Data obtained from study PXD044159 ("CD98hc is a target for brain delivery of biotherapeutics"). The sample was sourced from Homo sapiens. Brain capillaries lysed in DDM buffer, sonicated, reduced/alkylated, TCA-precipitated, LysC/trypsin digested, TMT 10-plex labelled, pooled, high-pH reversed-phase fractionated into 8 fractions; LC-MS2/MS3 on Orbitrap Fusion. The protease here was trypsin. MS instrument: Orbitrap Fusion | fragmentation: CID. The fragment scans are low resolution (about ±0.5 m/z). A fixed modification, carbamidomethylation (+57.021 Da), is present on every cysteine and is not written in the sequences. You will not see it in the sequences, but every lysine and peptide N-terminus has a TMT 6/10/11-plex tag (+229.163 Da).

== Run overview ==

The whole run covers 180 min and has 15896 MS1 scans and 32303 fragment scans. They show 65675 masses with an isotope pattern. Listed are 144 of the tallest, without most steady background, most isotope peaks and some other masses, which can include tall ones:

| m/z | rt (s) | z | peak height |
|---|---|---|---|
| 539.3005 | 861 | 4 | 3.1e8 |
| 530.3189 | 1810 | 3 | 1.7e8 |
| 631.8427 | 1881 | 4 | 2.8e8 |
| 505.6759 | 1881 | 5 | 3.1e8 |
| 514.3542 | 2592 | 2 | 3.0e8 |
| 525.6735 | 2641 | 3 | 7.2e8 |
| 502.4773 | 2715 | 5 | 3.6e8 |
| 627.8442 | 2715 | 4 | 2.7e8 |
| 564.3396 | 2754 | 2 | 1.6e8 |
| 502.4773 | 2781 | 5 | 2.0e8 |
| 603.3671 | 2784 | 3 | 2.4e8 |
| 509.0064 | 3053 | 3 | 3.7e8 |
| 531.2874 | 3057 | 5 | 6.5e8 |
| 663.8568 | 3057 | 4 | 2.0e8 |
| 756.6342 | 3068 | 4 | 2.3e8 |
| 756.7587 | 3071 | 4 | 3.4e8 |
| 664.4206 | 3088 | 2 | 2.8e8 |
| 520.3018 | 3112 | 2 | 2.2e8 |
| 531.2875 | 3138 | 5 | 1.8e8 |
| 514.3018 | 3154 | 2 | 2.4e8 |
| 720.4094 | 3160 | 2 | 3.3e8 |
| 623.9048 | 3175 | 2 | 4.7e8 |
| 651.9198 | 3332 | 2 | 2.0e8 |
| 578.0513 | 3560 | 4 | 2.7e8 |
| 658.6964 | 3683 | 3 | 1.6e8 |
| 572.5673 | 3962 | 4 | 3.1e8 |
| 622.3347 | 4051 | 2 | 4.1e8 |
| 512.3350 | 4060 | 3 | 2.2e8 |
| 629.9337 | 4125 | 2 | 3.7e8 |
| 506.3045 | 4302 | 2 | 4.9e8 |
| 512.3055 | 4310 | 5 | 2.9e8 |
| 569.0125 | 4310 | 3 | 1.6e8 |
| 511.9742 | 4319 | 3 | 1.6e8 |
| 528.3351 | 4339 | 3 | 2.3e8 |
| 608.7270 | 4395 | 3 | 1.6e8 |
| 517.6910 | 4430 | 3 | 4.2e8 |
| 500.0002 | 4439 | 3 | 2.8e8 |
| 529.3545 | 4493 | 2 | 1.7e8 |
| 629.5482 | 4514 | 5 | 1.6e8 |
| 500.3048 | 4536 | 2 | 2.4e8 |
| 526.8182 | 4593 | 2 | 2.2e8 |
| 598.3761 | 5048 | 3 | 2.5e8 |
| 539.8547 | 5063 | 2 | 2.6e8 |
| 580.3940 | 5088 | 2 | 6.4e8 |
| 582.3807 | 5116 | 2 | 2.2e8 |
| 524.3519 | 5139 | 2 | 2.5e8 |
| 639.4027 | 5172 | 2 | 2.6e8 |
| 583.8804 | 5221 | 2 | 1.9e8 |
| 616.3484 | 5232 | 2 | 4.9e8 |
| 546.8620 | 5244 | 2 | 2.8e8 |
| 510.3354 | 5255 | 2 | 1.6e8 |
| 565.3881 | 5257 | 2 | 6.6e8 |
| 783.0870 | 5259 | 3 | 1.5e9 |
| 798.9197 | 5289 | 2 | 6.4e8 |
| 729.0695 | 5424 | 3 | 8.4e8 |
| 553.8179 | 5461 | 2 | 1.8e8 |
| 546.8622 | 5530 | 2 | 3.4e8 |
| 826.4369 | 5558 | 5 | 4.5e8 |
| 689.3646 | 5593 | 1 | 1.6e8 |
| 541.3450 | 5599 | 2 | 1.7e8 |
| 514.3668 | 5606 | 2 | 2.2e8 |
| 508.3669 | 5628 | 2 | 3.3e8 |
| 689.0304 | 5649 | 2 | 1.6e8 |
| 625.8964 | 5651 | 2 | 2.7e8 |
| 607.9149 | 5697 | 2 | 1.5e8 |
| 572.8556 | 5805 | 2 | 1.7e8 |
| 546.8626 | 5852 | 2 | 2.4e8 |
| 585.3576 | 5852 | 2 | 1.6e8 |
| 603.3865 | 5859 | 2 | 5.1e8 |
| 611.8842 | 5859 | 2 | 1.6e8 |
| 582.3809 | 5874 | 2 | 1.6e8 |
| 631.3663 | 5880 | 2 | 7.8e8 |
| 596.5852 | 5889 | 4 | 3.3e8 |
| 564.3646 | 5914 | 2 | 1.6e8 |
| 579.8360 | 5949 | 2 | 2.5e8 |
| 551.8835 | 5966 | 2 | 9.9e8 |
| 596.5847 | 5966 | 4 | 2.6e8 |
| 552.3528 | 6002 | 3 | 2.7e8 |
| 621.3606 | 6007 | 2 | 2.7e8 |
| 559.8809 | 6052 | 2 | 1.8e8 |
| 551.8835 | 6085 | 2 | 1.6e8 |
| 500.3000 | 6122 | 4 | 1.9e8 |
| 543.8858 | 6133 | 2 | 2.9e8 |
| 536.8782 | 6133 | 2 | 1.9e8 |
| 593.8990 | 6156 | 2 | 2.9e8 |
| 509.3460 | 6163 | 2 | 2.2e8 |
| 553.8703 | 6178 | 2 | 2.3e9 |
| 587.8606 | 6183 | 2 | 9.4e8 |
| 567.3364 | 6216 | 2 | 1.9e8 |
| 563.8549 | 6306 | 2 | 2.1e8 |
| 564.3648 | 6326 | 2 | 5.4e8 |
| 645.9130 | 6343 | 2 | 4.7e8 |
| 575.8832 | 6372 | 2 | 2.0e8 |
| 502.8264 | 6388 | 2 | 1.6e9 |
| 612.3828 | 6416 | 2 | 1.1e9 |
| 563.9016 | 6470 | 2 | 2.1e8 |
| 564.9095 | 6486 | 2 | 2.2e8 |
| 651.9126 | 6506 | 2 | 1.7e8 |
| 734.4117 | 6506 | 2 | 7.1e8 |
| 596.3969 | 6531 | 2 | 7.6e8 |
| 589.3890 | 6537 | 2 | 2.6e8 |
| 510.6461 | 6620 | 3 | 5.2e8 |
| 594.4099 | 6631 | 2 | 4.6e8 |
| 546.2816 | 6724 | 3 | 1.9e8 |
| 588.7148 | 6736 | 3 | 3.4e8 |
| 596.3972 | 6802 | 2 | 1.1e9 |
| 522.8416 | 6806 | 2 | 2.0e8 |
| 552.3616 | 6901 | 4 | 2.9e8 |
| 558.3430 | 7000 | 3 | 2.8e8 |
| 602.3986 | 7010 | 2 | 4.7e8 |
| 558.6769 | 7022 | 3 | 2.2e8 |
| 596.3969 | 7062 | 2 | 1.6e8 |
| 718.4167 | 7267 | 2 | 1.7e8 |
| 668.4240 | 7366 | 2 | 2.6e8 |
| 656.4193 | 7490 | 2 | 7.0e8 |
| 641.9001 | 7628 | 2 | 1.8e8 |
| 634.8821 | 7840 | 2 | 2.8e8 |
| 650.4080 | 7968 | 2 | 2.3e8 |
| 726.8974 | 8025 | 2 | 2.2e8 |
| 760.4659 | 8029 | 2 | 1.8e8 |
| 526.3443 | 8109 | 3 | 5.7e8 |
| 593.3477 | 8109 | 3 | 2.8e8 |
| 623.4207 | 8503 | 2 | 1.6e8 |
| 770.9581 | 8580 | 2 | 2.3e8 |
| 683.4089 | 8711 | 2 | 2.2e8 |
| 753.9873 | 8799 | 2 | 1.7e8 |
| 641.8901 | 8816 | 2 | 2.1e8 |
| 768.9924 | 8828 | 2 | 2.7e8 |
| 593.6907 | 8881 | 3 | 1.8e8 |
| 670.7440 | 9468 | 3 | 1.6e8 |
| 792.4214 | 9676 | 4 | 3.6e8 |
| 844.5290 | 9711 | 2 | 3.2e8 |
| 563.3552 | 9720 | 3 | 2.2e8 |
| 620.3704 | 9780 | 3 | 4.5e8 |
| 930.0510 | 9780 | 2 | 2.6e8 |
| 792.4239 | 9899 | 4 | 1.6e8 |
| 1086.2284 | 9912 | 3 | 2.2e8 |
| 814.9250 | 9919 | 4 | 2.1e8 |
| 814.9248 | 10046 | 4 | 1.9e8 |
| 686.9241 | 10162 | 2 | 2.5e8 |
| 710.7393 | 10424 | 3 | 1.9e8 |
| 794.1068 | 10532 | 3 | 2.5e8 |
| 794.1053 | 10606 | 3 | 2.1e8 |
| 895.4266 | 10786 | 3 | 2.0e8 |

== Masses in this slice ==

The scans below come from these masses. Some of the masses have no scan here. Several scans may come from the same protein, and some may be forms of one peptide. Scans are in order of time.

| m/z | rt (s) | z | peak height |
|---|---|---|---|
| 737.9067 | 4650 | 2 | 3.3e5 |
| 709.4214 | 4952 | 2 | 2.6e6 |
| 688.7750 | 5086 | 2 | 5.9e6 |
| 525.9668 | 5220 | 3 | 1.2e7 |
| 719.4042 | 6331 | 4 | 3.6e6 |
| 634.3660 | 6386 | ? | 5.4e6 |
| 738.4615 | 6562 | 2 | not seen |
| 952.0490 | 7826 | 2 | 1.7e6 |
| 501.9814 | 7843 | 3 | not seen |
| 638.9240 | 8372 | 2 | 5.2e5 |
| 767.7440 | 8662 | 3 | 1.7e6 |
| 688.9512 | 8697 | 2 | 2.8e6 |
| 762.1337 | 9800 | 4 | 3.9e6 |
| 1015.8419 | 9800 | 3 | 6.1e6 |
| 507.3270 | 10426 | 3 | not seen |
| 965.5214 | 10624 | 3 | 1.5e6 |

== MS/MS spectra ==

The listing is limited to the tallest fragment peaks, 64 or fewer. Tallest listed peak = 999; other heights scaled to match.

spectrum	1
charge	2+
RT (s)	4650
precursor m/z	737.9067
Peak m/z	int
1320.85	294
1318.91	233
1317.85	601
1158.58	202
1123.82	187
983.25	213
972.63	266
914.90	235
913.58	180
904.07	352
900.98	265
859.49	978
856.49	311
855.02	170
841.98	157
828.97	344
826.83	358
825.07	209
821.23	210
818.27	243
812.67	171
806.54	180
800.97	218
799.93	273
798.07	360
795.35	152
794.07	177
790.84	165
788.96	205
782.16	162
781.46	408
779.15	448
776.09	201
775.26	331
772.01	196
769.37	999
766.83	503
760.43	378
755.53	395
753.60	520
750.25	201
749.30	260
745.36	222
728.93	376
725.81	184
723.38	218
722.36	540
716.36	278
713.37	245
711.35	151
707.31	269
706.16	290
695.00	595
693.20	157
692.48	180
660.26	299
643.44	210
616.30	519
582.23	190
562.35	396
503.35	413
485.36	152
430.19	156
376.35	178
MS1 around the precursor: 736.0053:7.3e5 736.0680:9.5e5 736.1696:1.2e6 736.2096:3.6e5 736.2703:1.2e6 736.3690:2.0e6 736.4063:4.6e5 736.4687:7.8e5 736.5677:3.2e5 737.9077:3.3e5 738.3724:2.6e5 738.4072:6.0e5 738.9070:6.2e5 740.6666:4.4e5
ID: SWIHCWK
Chance of being right: 99%
Protein: Mitochondrial carrier homolog 1 (MTCH1, Q9NZJ7)
Fragment annotation: 376.35 (y1+) | 430.19 (y4++) | 485.36 (b2-H2O+) | 503.35 (b2+) | 562.35 (y2+) | 616.30 (b3+) | 722.36 (y3+) | 723.38 (y3+ isotope) | 728.93 (precursor-H2O++) | 859.49 (y4+) | 913.58 (b5+) | 972.63 (y5+) | 1158.58 (y6+)

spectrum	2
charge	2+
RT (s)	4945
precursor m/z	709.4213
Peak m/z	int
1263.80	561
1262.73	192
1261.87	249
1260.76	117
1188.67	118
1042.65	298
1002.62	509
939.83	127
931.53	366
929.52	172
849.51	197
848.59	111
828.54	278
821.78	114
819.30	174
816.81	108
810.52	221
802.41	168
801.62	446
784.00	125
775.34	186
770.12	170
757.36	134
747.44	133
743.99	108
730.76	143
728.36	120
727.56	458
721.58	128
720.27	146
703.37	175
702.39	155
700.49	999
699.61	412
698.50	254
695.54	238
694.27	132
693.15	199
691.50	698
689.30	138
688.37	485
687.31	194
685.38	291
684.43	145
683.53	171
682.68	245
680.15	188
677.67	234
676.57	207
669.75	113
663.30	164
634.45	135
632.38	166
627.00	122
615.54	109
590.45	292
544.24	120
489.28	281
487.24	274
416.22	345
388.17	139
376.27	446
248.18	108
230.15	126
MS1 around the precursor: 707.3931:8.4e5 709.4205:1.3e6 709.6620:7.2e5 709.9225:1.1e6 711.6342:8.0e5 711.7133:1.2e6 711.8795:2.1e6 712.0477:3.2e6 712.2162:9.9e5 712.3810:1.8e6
ID: WAGFHTIK
Chance of being right: 99%
Protein: SURP and G-patch domain-containing protein 2 (SUGP2, Q8IX01)
Fragment annotation: 376.27 (y1+) | 388.17 (a1+) | 416.22 (b1+) | 487.24 (b2+) | 489.28 (y2+) | 544.24 (b3+) | 590.45 (y3+) | 691.50 (b4+) | 700.49 (precursor-H2O++) | 727.56 (y4+) | 728.36 (y4+ isotope) | 810.52 (b5-H2O+) | 828.54 (b5+) | 929.52 (b6+) | 931.53 (y6+) | 1002.62 (y7+) | 1042.65 (b7+)

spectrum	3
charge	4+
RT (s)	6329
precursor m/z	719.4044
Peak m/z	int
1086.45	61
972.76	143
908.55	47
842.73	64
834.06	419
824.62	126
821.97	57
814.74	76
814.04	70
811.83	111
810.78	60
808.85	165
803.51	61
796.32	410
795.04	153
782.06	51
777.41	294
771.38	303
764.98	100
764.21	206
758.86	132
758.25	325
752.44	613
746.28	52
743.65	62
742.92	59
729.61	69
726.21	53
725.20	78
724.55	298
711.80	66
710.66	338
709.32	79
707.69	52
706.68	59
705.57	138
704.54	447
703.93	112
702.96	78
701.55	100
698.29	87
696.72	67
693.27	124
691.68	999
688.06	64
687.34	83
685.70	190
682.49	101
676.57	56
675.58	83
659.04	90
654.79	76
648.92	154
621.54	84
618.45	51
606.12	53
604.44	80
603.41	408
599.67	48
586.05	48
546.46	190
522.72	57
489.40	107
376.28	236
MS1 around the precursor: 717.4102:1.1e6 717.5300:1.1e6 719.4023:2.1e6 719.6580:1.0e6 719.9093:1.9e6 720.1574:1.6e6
ID: IVVVWVGTNNHGHTAEQVTGGIK
Chance of being right: 99%
Protein: Platelet-activating factor acetylhydrolase IB subunit alpha1 (PAFAH1B3, Q15102)
Fragment annotation: 376.28 (y1+) | 489.40 (y2+) | 546.46 (y3+) | 603.41 (y4+) | 604.44 (y4+ isotope) | 648.92 (b16+++) | 685.70 (y11++) | 691.68 (b17+++) | 704.54 (y5+) | 705.57 (y5+ isotope) | 725.20 (b11++) | 758.25 (b19+++) | 777.41 (b20+++) | 796.32 (b21+++) | 803.51 (y6+) | 821.97 (b13++) | 834.06 (b22+++) | 972.76 (b16++)

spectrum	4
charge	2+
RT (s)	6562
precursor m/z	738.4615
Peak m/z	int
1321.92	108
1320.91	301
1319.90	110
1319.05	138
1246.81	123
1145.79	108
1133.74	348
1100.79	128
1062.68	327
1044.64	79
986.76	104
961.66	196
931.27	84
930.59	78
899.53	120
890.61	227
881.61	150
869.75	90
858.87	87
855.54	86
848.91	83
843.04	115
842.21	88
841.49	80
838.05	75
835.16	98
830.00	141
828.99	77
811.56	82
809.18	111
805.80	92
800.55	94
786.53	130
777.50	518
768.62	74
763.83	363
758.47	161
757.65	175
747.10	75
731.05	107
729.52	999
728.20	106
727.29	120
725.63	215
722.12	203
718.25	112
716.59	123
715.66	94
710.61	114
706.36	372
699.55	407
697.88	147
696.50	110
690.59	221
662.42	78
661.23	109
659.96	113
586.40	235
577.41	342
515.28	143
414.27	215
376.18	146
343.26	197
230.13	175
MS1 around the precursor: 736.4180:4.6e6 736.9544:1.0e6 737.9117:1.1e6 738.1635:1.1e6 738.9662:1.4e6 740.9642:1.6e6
ID: LATALSLSNK
Chance of being right: 99%
Protein: Apolipoprotein B-100 (APOB, P04114)
Fragment annotation: 343.26 (b1+) | 376.18 (y1+) | 414.27 (b2+) | 515.28 (b3+) | 577.41 (y3+) | 586.40 (b4+) | 690.59 (y4+) | 699.55 (b5+) | 729.52 (precursor-H2O++) | 768.62 (b6-H2O+) | 777.50 (y5+) | 786.53 (b6+) | 881.61 (b7-H2O+) | 890.61 (y6+) | 899.53 (b7+) | 961.66 (y7+) | 986.76 (b8+) | 1044.64 (y8-H2O+) | 1062.68 (y8+) | 1100.79 (b9+) | 1133.74 (y9+)

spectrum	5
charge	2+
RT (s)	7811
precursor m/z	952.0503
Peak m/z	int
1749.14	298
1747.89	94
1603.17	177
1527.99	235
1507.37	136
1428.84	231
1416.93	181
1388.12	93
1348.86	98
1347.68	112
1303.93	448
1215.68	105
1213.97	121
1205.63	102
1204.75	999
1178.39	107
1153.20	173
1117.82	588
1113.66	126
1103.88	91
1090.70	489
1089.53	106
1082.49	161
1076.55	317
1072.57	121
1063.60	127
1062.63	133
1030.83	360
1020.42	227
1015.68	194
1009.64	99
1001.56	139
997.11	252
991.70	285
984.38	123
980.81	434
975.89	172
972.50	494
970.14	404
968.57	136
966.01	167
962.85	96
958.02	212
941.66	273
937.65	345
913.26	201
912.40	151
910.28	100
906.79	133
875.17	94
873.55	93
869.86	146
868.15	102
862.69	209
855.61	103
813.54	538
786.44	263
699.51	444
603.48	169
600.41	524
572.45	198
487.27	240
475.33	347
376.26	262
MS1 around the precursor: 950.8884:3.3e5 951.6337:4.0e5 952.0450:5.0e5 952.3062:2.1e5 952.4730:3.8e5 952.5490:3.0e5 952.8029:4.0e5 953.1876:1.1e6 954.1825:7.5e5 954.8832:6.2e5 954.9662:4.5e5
ID: AWLVSSGCPLQVK
Chance of being right: 99%
Protein: SURP and G-patch domain-containing protein 2 (SUGP2, Q8IX01)
Fragment annotation: 376.26 (y1+) | 475.33 (y2+) | 487.27 (b2+) | 572.45 (a3+) | 600.41 (b3+) | 603.48 (y3+) | 699.51 (b4+) | 786.44 (b5+) | 813.54 (y5+) | 855.61 (b6-H2O+) | 873.55 (b6+) | 1030.83 (y7+) | 1072.57 (b8-H2O+) | 1090.70 (b8+) | 1117.82 (y8+) | 1204.75 (y9+) | 1205.63 (y9+ isotope) | 1303.93 (y10+) | 1416.93 (y11+) | 1428.84 (b11+) | 1527.99 (b12+) | 1603.17 (y12+)

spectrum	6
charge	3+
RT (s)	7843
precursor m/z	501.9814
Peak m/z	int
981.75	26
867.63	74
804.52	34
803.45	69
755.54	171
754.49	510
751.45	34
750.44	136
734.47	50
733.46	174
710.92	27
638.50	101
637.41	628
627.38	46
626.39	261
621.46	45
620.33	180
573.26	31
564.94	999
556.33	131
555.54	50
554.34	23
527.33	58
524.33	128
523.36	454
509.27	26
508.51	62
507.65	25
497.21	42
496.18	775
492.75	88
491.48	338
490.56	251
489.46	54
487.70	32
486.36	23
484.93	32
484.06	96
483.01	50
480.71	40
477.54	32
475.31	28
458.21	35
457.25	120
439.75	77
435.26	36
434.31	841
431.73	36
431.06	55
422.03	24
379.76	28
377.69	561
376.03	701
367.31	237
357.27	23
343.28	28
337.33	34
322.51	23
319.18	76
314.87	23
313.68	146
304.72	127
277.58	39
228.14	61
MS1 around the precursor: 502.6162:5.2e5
ID: IPSVQINFK
Chance of being right: 99%
Protein: Apolipoprotein B-100 (APOB, P04114)
Fragment annotation: 304.72 (b4-H2O++) | 313.68 (b4++) | 319.18 (y3++) | 343.28 (b1+) | 376.03 (y4++) | 377.69 (b5++) | 434.31 (b6++) | 439.75 (y5++) | 489.46 (y6++) | 491.48 (b7++) | 496.18 (precursor-H2O+++) | 523.36 (y2+) | 524.33 (y2+ isotope) | 527.33 (b3+) | 556.33 (b8-H2O++ or b8-NH3++) | 564.94 (b8++) | 620.33 (y3-NH3+) | 621.46 (y3-NH3+ isotope) | 626.39 (b4+) | 627.38 (b4+ isotope) | 637.41 (y3+) | 638.50 (y3+ isotope) | 733.46 (y4-NH3+) | 734.47 (y4-NH3+ isotope) | 750.44 (y4+) | 751.45 (y4+ isotope) | 754.49 (b5+) | 755.54 (b5+ isotope) | 867.63 (b6+)

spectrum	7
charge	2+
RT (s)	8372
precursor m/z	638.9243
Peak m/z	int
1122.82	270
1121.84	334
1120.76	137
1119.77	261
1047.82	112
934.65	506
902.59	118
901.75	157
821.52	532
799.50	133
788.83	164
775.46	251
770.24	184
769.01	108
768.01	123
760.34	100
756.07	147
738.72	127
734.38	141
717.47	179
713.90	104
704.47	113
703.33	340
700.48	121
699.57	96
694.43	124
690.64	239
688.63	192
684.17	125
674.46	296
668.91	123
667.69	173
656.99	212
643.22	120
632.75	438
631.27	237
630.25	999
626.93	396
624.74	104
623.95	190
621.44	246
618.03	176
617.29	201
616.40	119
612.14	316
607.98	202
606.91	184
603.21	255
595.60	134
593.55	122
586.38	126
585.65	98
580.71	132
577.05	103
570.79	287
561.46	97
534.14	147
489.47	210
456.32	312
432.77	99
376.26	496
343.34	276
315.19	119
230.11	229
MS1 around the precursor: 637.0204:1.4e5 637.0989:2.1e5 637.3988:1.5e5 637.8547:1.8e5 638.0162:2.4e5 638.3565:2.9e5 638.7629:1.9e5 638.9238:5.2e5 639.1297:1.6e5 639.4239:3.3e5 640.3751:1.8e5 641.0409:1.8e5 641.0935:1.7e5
ID: LLFNALK
Chance of being right: 99%
Protein: UDP-glucose:glycoprotein glucosyltransferase 2 (UGGT2, Q9NYU1)
Fragment annotation: 315.19 (a1+) | 343.34 (b1+) | 376.26 (y1+) | 456.32 (b2+) | 489.47 (y2+) | 630.25 (precursor-H2O++) | 674.46 (y4+) | 700.48 (b4-NH3+) | 717.47 (b4+) | 821.52 (y5+) | 934.65 (y6+)

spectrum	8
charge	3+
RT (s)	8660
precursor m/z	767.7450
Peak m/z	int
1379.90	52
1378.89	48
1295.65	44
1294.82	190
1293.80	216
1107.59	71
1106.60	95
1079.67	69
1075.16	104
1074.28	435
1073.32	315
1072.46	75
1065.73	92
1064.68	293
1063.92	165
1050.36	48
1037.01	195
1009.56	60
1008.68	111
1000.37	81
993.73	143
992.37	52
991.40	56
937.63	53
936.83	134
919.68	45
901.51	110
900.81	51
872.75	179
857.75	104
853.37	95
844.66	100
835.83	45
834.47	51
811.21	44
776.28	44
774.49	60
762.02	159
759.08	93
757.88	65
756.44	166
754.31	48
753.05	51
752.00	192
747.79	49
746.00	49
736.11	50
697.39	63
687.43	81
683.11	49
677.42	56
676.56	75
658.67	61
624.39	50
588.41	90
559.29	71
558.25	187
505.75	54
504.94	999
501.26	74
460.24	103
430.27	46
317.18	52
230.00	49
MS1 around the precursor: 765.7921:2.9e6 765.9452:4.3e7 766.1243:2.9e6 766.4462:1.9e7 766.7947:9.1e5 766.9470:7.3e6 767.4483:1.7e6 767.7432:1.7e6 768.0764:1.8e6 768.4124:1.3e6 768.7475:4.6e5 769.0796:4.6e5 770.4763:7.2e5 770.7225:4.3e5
ID: SLASVSYAAVDFFRPSAQR
Chance of being right: 99%
Protein: ATP-dependent RNA helicase DDX50 (DDX50, Q9BQ39)
Fragment annotation: 317.18 (b1+) | 430.27 (b2+) | 504.94 (y8++ or b8++) | 588.41 (b4+) | 683.11 (y12++) | 687.43 (b5+) | 697.39 (y6-NH3+) | 762.02 (precursor-H2O+++) | 774.49 (b6+) | 857.75 (y15++) | 872.75 (b14++) | 919.68 (b7-H2O+) | 936.83 (y17++) | 937.63 (b7+) | 1000.37 (b17++) | 1008.68 (y8+ or b8+) | 1063.92 (b18++) | 1079.67 (b9+) | 1106.60 (y9-NH3+) | 1107.59 (y9-NH3+ isotope) | 1293.80 (y11+ or b11+)

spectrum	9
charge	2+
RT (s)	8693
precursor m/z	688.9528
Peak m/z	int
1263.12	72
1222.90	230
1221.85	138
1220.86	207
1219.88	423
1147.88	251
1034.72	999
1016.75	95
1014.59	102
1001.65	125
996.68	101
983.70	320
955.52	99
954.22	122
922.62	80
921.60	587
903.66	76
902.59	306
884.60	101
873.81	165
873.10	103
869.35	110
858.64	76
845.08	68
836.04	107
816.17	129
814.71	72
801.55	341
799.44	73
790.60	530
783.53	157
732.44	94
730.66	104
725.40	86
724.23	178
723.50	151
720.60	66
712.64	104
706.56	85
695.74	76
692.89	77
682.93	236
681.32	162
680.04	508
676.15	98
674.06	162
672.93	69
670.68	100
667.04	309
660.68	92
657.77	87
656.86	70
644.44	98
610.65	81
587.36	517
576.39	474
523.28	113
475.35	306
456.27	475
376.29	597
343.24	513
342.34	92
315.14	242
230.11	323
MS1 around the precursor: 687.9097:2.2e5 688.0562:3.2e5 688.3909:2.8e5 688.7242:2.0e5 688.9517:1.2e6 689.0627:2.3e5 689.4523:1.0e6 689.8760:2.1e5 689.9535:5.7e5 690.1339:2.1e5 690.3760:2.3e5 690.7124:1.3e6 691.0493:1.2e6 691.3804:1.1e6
ID: ILMTLTVK
Chance of being right: 99%
Protein: 1-phosphatidylinositol 4,5-bisphosphate phosphodiesterase gamma-2 (PLCG2, P16885)
Fragment annotation: 315.14 (a1+) | 343.24 (b1+) | 376.29 (y1+) | 456.27 (b2+) | 475.35 (y2+) | 576.39 (y3+) | 587.36 (b3+) | 680.04 (precursor-H2O++) | 783.53 (b5-H2O+) | 790.60 (y5+) | 801.55 (b5+) | 884.60 (b6-H2O+) | 902.59 (b6+) | 921.60 (y6+) | 922.62 (y6+ isotope) | 983.70 (b7-H2O+) | 1001.65 (b7+) | 1034.72 (y7+)

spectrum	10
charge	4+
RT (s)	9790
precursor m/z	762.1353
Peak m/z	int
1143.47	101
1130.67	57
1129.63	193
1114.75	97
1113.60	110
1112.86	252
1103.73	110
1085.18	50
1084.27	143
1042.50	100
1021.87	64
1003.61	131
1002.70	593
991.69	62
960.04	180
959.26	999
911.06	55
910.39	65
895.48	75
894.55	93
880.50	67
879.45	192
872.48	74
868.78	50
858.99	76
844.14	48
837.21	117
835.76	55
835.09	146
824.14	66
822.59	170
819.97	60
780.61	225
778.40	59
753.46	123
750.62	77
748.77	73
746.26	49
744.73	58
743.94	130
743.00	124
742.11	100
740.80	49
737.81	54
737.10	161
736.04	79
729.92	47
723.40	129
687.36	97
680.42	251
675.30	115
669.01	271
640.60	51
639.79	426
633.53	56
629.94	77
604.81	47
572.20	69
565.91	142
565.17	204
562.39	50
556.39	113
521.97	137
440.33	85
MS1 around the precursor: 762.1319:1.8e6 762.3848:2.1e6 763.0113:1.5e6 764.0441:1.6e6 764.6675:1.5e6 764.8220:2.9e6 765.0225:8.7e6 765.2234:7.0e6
ID: MLSGGFGYSPFLSITDGNMPGTRPASR
Chance of being right: 99%
Protein: Myeloid leukemia factor 2 (MLF2, Q15773)
Fragment annotation: 629.94 (y12++) | 639.79 (y18+++) | 675.30 (b5+) | 680.42 (y13++) | 687.36 (y6+) | 737.10 (y14++) | 780.61 (y15++) | 822.59 (b6+) | 835.09 (b14-H2O++) | 837.21 (y16++) | 844.14 (b14++) | 879.45 (b7+) | 880.50 (b7+ isotope) | 894.55 (b15++) | 910.39 (y17++) | 959.26 (y18++) | 1002.70 (y19++) | 1042.50 (b8+) | 1084.27 (y20++) | 1112.86 (y21++) | 1129.63 (b9+) | 1130.67 (b9+ isotope) | 1143.47 (y11+)

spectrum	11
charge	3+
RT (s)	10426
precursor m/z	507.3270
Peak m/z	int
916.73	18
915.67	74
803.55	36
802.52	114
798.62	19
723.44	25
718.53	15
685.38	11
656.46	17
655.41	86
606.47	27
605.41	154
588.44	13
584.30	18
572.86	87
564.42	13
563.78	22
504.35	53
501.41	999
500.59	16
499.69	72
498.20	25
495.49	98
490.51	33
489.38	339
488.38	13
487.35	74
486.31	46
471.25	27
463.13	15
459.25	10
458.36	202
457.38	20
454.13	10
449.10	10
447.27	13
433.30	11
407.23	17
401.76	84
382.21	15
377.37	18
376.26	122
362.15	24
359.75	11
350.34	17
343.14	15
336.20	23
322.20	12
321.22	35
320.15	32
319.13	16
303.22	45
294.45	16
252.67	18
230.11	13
ID: GILAAFLTQK
Chance of being right: 99%
Protein: UDP-glucose:glycoprotein glucosyltransferase 2 (UGGT2, Q9NYU1)
Fragment annotation: 303.22 (y3++) | 376.26 (y1+) | 377.37 (y1+ isotope) | 401.76 (b6++) | 458.36 (b7++) | 486.31 (y2-H2O+) | 487.35 (y2-NH3+) | 488.38 (y2-NH3+ isotope) | 495.49 (y7-H2O++ or b3-H2O+) | 501.41 (precursor-H2O+++) | 563.78 (b9-H2O++) | 572.86 (b9++) | 605.41 (y3+) | 606.47 (y3+ isotope) | 655.41 (b5+) | 656.46 (b5+ isotope) | 802.52 (b6+) | 803.55 (b6+ isotope) | 915.67 (b7+) | 916.73 (b7+ isotope)

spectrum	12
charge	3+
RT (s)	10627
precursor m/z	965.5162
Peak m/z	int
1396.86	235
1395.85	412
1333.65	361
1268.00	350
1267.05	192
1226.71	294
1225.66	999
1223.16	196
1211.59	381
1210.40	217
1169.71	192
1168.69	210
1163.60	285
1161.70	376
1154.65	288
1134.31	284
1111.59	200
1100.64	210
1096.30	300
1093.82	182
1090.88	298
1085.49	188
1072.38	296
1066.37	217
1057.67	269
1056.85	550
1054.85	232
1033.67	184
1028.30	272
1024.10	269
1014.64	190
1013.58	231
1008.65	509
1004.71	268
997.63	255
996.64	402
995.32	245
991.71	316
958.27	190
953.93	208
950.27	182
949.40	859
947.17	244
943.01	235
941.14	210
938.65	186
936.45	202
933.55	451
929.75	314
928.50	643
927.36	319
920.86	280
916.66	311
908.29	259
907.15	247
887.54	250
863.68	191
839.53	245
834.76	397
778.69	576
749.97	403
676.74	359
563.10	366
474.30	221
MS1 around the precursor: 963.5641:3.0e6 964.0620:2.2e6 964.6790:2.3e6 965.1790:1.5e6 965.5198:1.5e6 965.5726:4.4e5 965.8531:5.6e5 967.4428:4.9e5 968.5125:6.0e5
ID: ELFSPLHALNFGIGGDGTQHVLWR with an M+1 precursor
Chance of being right: 99%
Protein: Platelet-activating factor acetylhydrolase IB subunit alpha1 (PAFAH1B3, Q15102)
Fragment annotation: 474.30 (y3+) | 563.10 (b8++) | 676.74 (b10++) | 749.97 (b11++) | 778.69 (b12++) | 863.68 (b14++) | 916.66 (b6+) | 949.40 (b16++) | 996.64 (y8+) | 997.63 (y8+ isotope) | 1111.59 (y9+) | 1168.69 (y10+) | 1169.71 (y10+ isotope) | 1211.59 (y22++) | 1225.66 (y11+) | 1226.71 (y11+ isotope) | 1395.85 (y13+) | 1396.86 (y13+ isotope)

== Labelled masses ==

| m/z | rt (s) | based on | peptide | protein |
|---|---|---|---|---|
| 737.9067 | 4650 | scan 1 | SWIHCWK | MTCH1 |
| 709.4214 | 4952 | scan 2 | WAGFHTIK | SUGP2 |
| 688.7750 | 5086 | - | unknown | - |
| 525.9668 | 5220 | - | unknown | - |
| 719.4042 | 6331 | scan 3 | IVVVWVGTNNHGHTAEQVTGGIK | PAFAH1B3 |
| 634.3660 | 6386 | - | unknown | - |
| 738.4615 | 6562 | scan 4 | LATALSLSNK | APOB |
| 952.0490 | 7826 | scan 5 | AWLVSSGCPLQVK | SUGP2 |
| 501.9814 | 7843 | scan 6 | IPSVQINFK | APOB |
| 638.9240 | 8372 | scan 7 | LLFNALK | UGGT2 |
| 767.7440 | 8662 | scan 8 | SLASVSYAAVDFFRPSAQR | DDX50 |
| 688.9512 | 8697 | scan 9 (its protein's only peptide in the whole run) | ILMTLTVK | PLCG2 (rests on one peptide) |
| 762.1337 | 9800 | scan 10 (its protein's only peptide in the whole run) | MLSGGFGYSPFLSITDGNMPGTRPASR | MLF2 (rests on one peptide) |
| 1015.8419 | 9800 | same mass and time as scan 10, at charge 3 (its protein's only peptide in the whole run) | MLSGGFGYSPFLSITDGNMPGTRPASR | MLF2 (rests on one peptide) |
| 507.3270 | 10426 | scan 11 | GILAAFLTQK | UGGT2 |
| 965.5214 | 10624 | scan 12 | ELFSPLHALNFGIGGDGTQHVLWR with an M+1 precursor | PAFAH1B3 |

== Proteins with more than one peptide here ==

- Scans 2 and 5: 2 peptides of SURP and G-patch domain-containing protein 2 (SUGP2, Q8IX01). These scans cover residues 335-342 and 533-545 of its 1082 residues.
- Scans 3 and 12: 2 peptides of Platelet-activating factor acetylhydrolase IB subunit alpha1 (PAFAH1B3, Q15102). These scans cover residues 60-83 and 96-118 of its 231 residues.
- Scans 4 and 6: 2 peptides of Apolipoprotein B-100 (APOB, P04114). These scans cover residues 2626-2634 and 3395-3404 of its 4563 residues.
- Scans 7 and 11: 2 peptides of UDP-glucose:glycoprotein glucosyltransferase 2 (UGGT2, Q9NYU1). These scans cover residues 757-763 and 793-802 of its 1516 residues.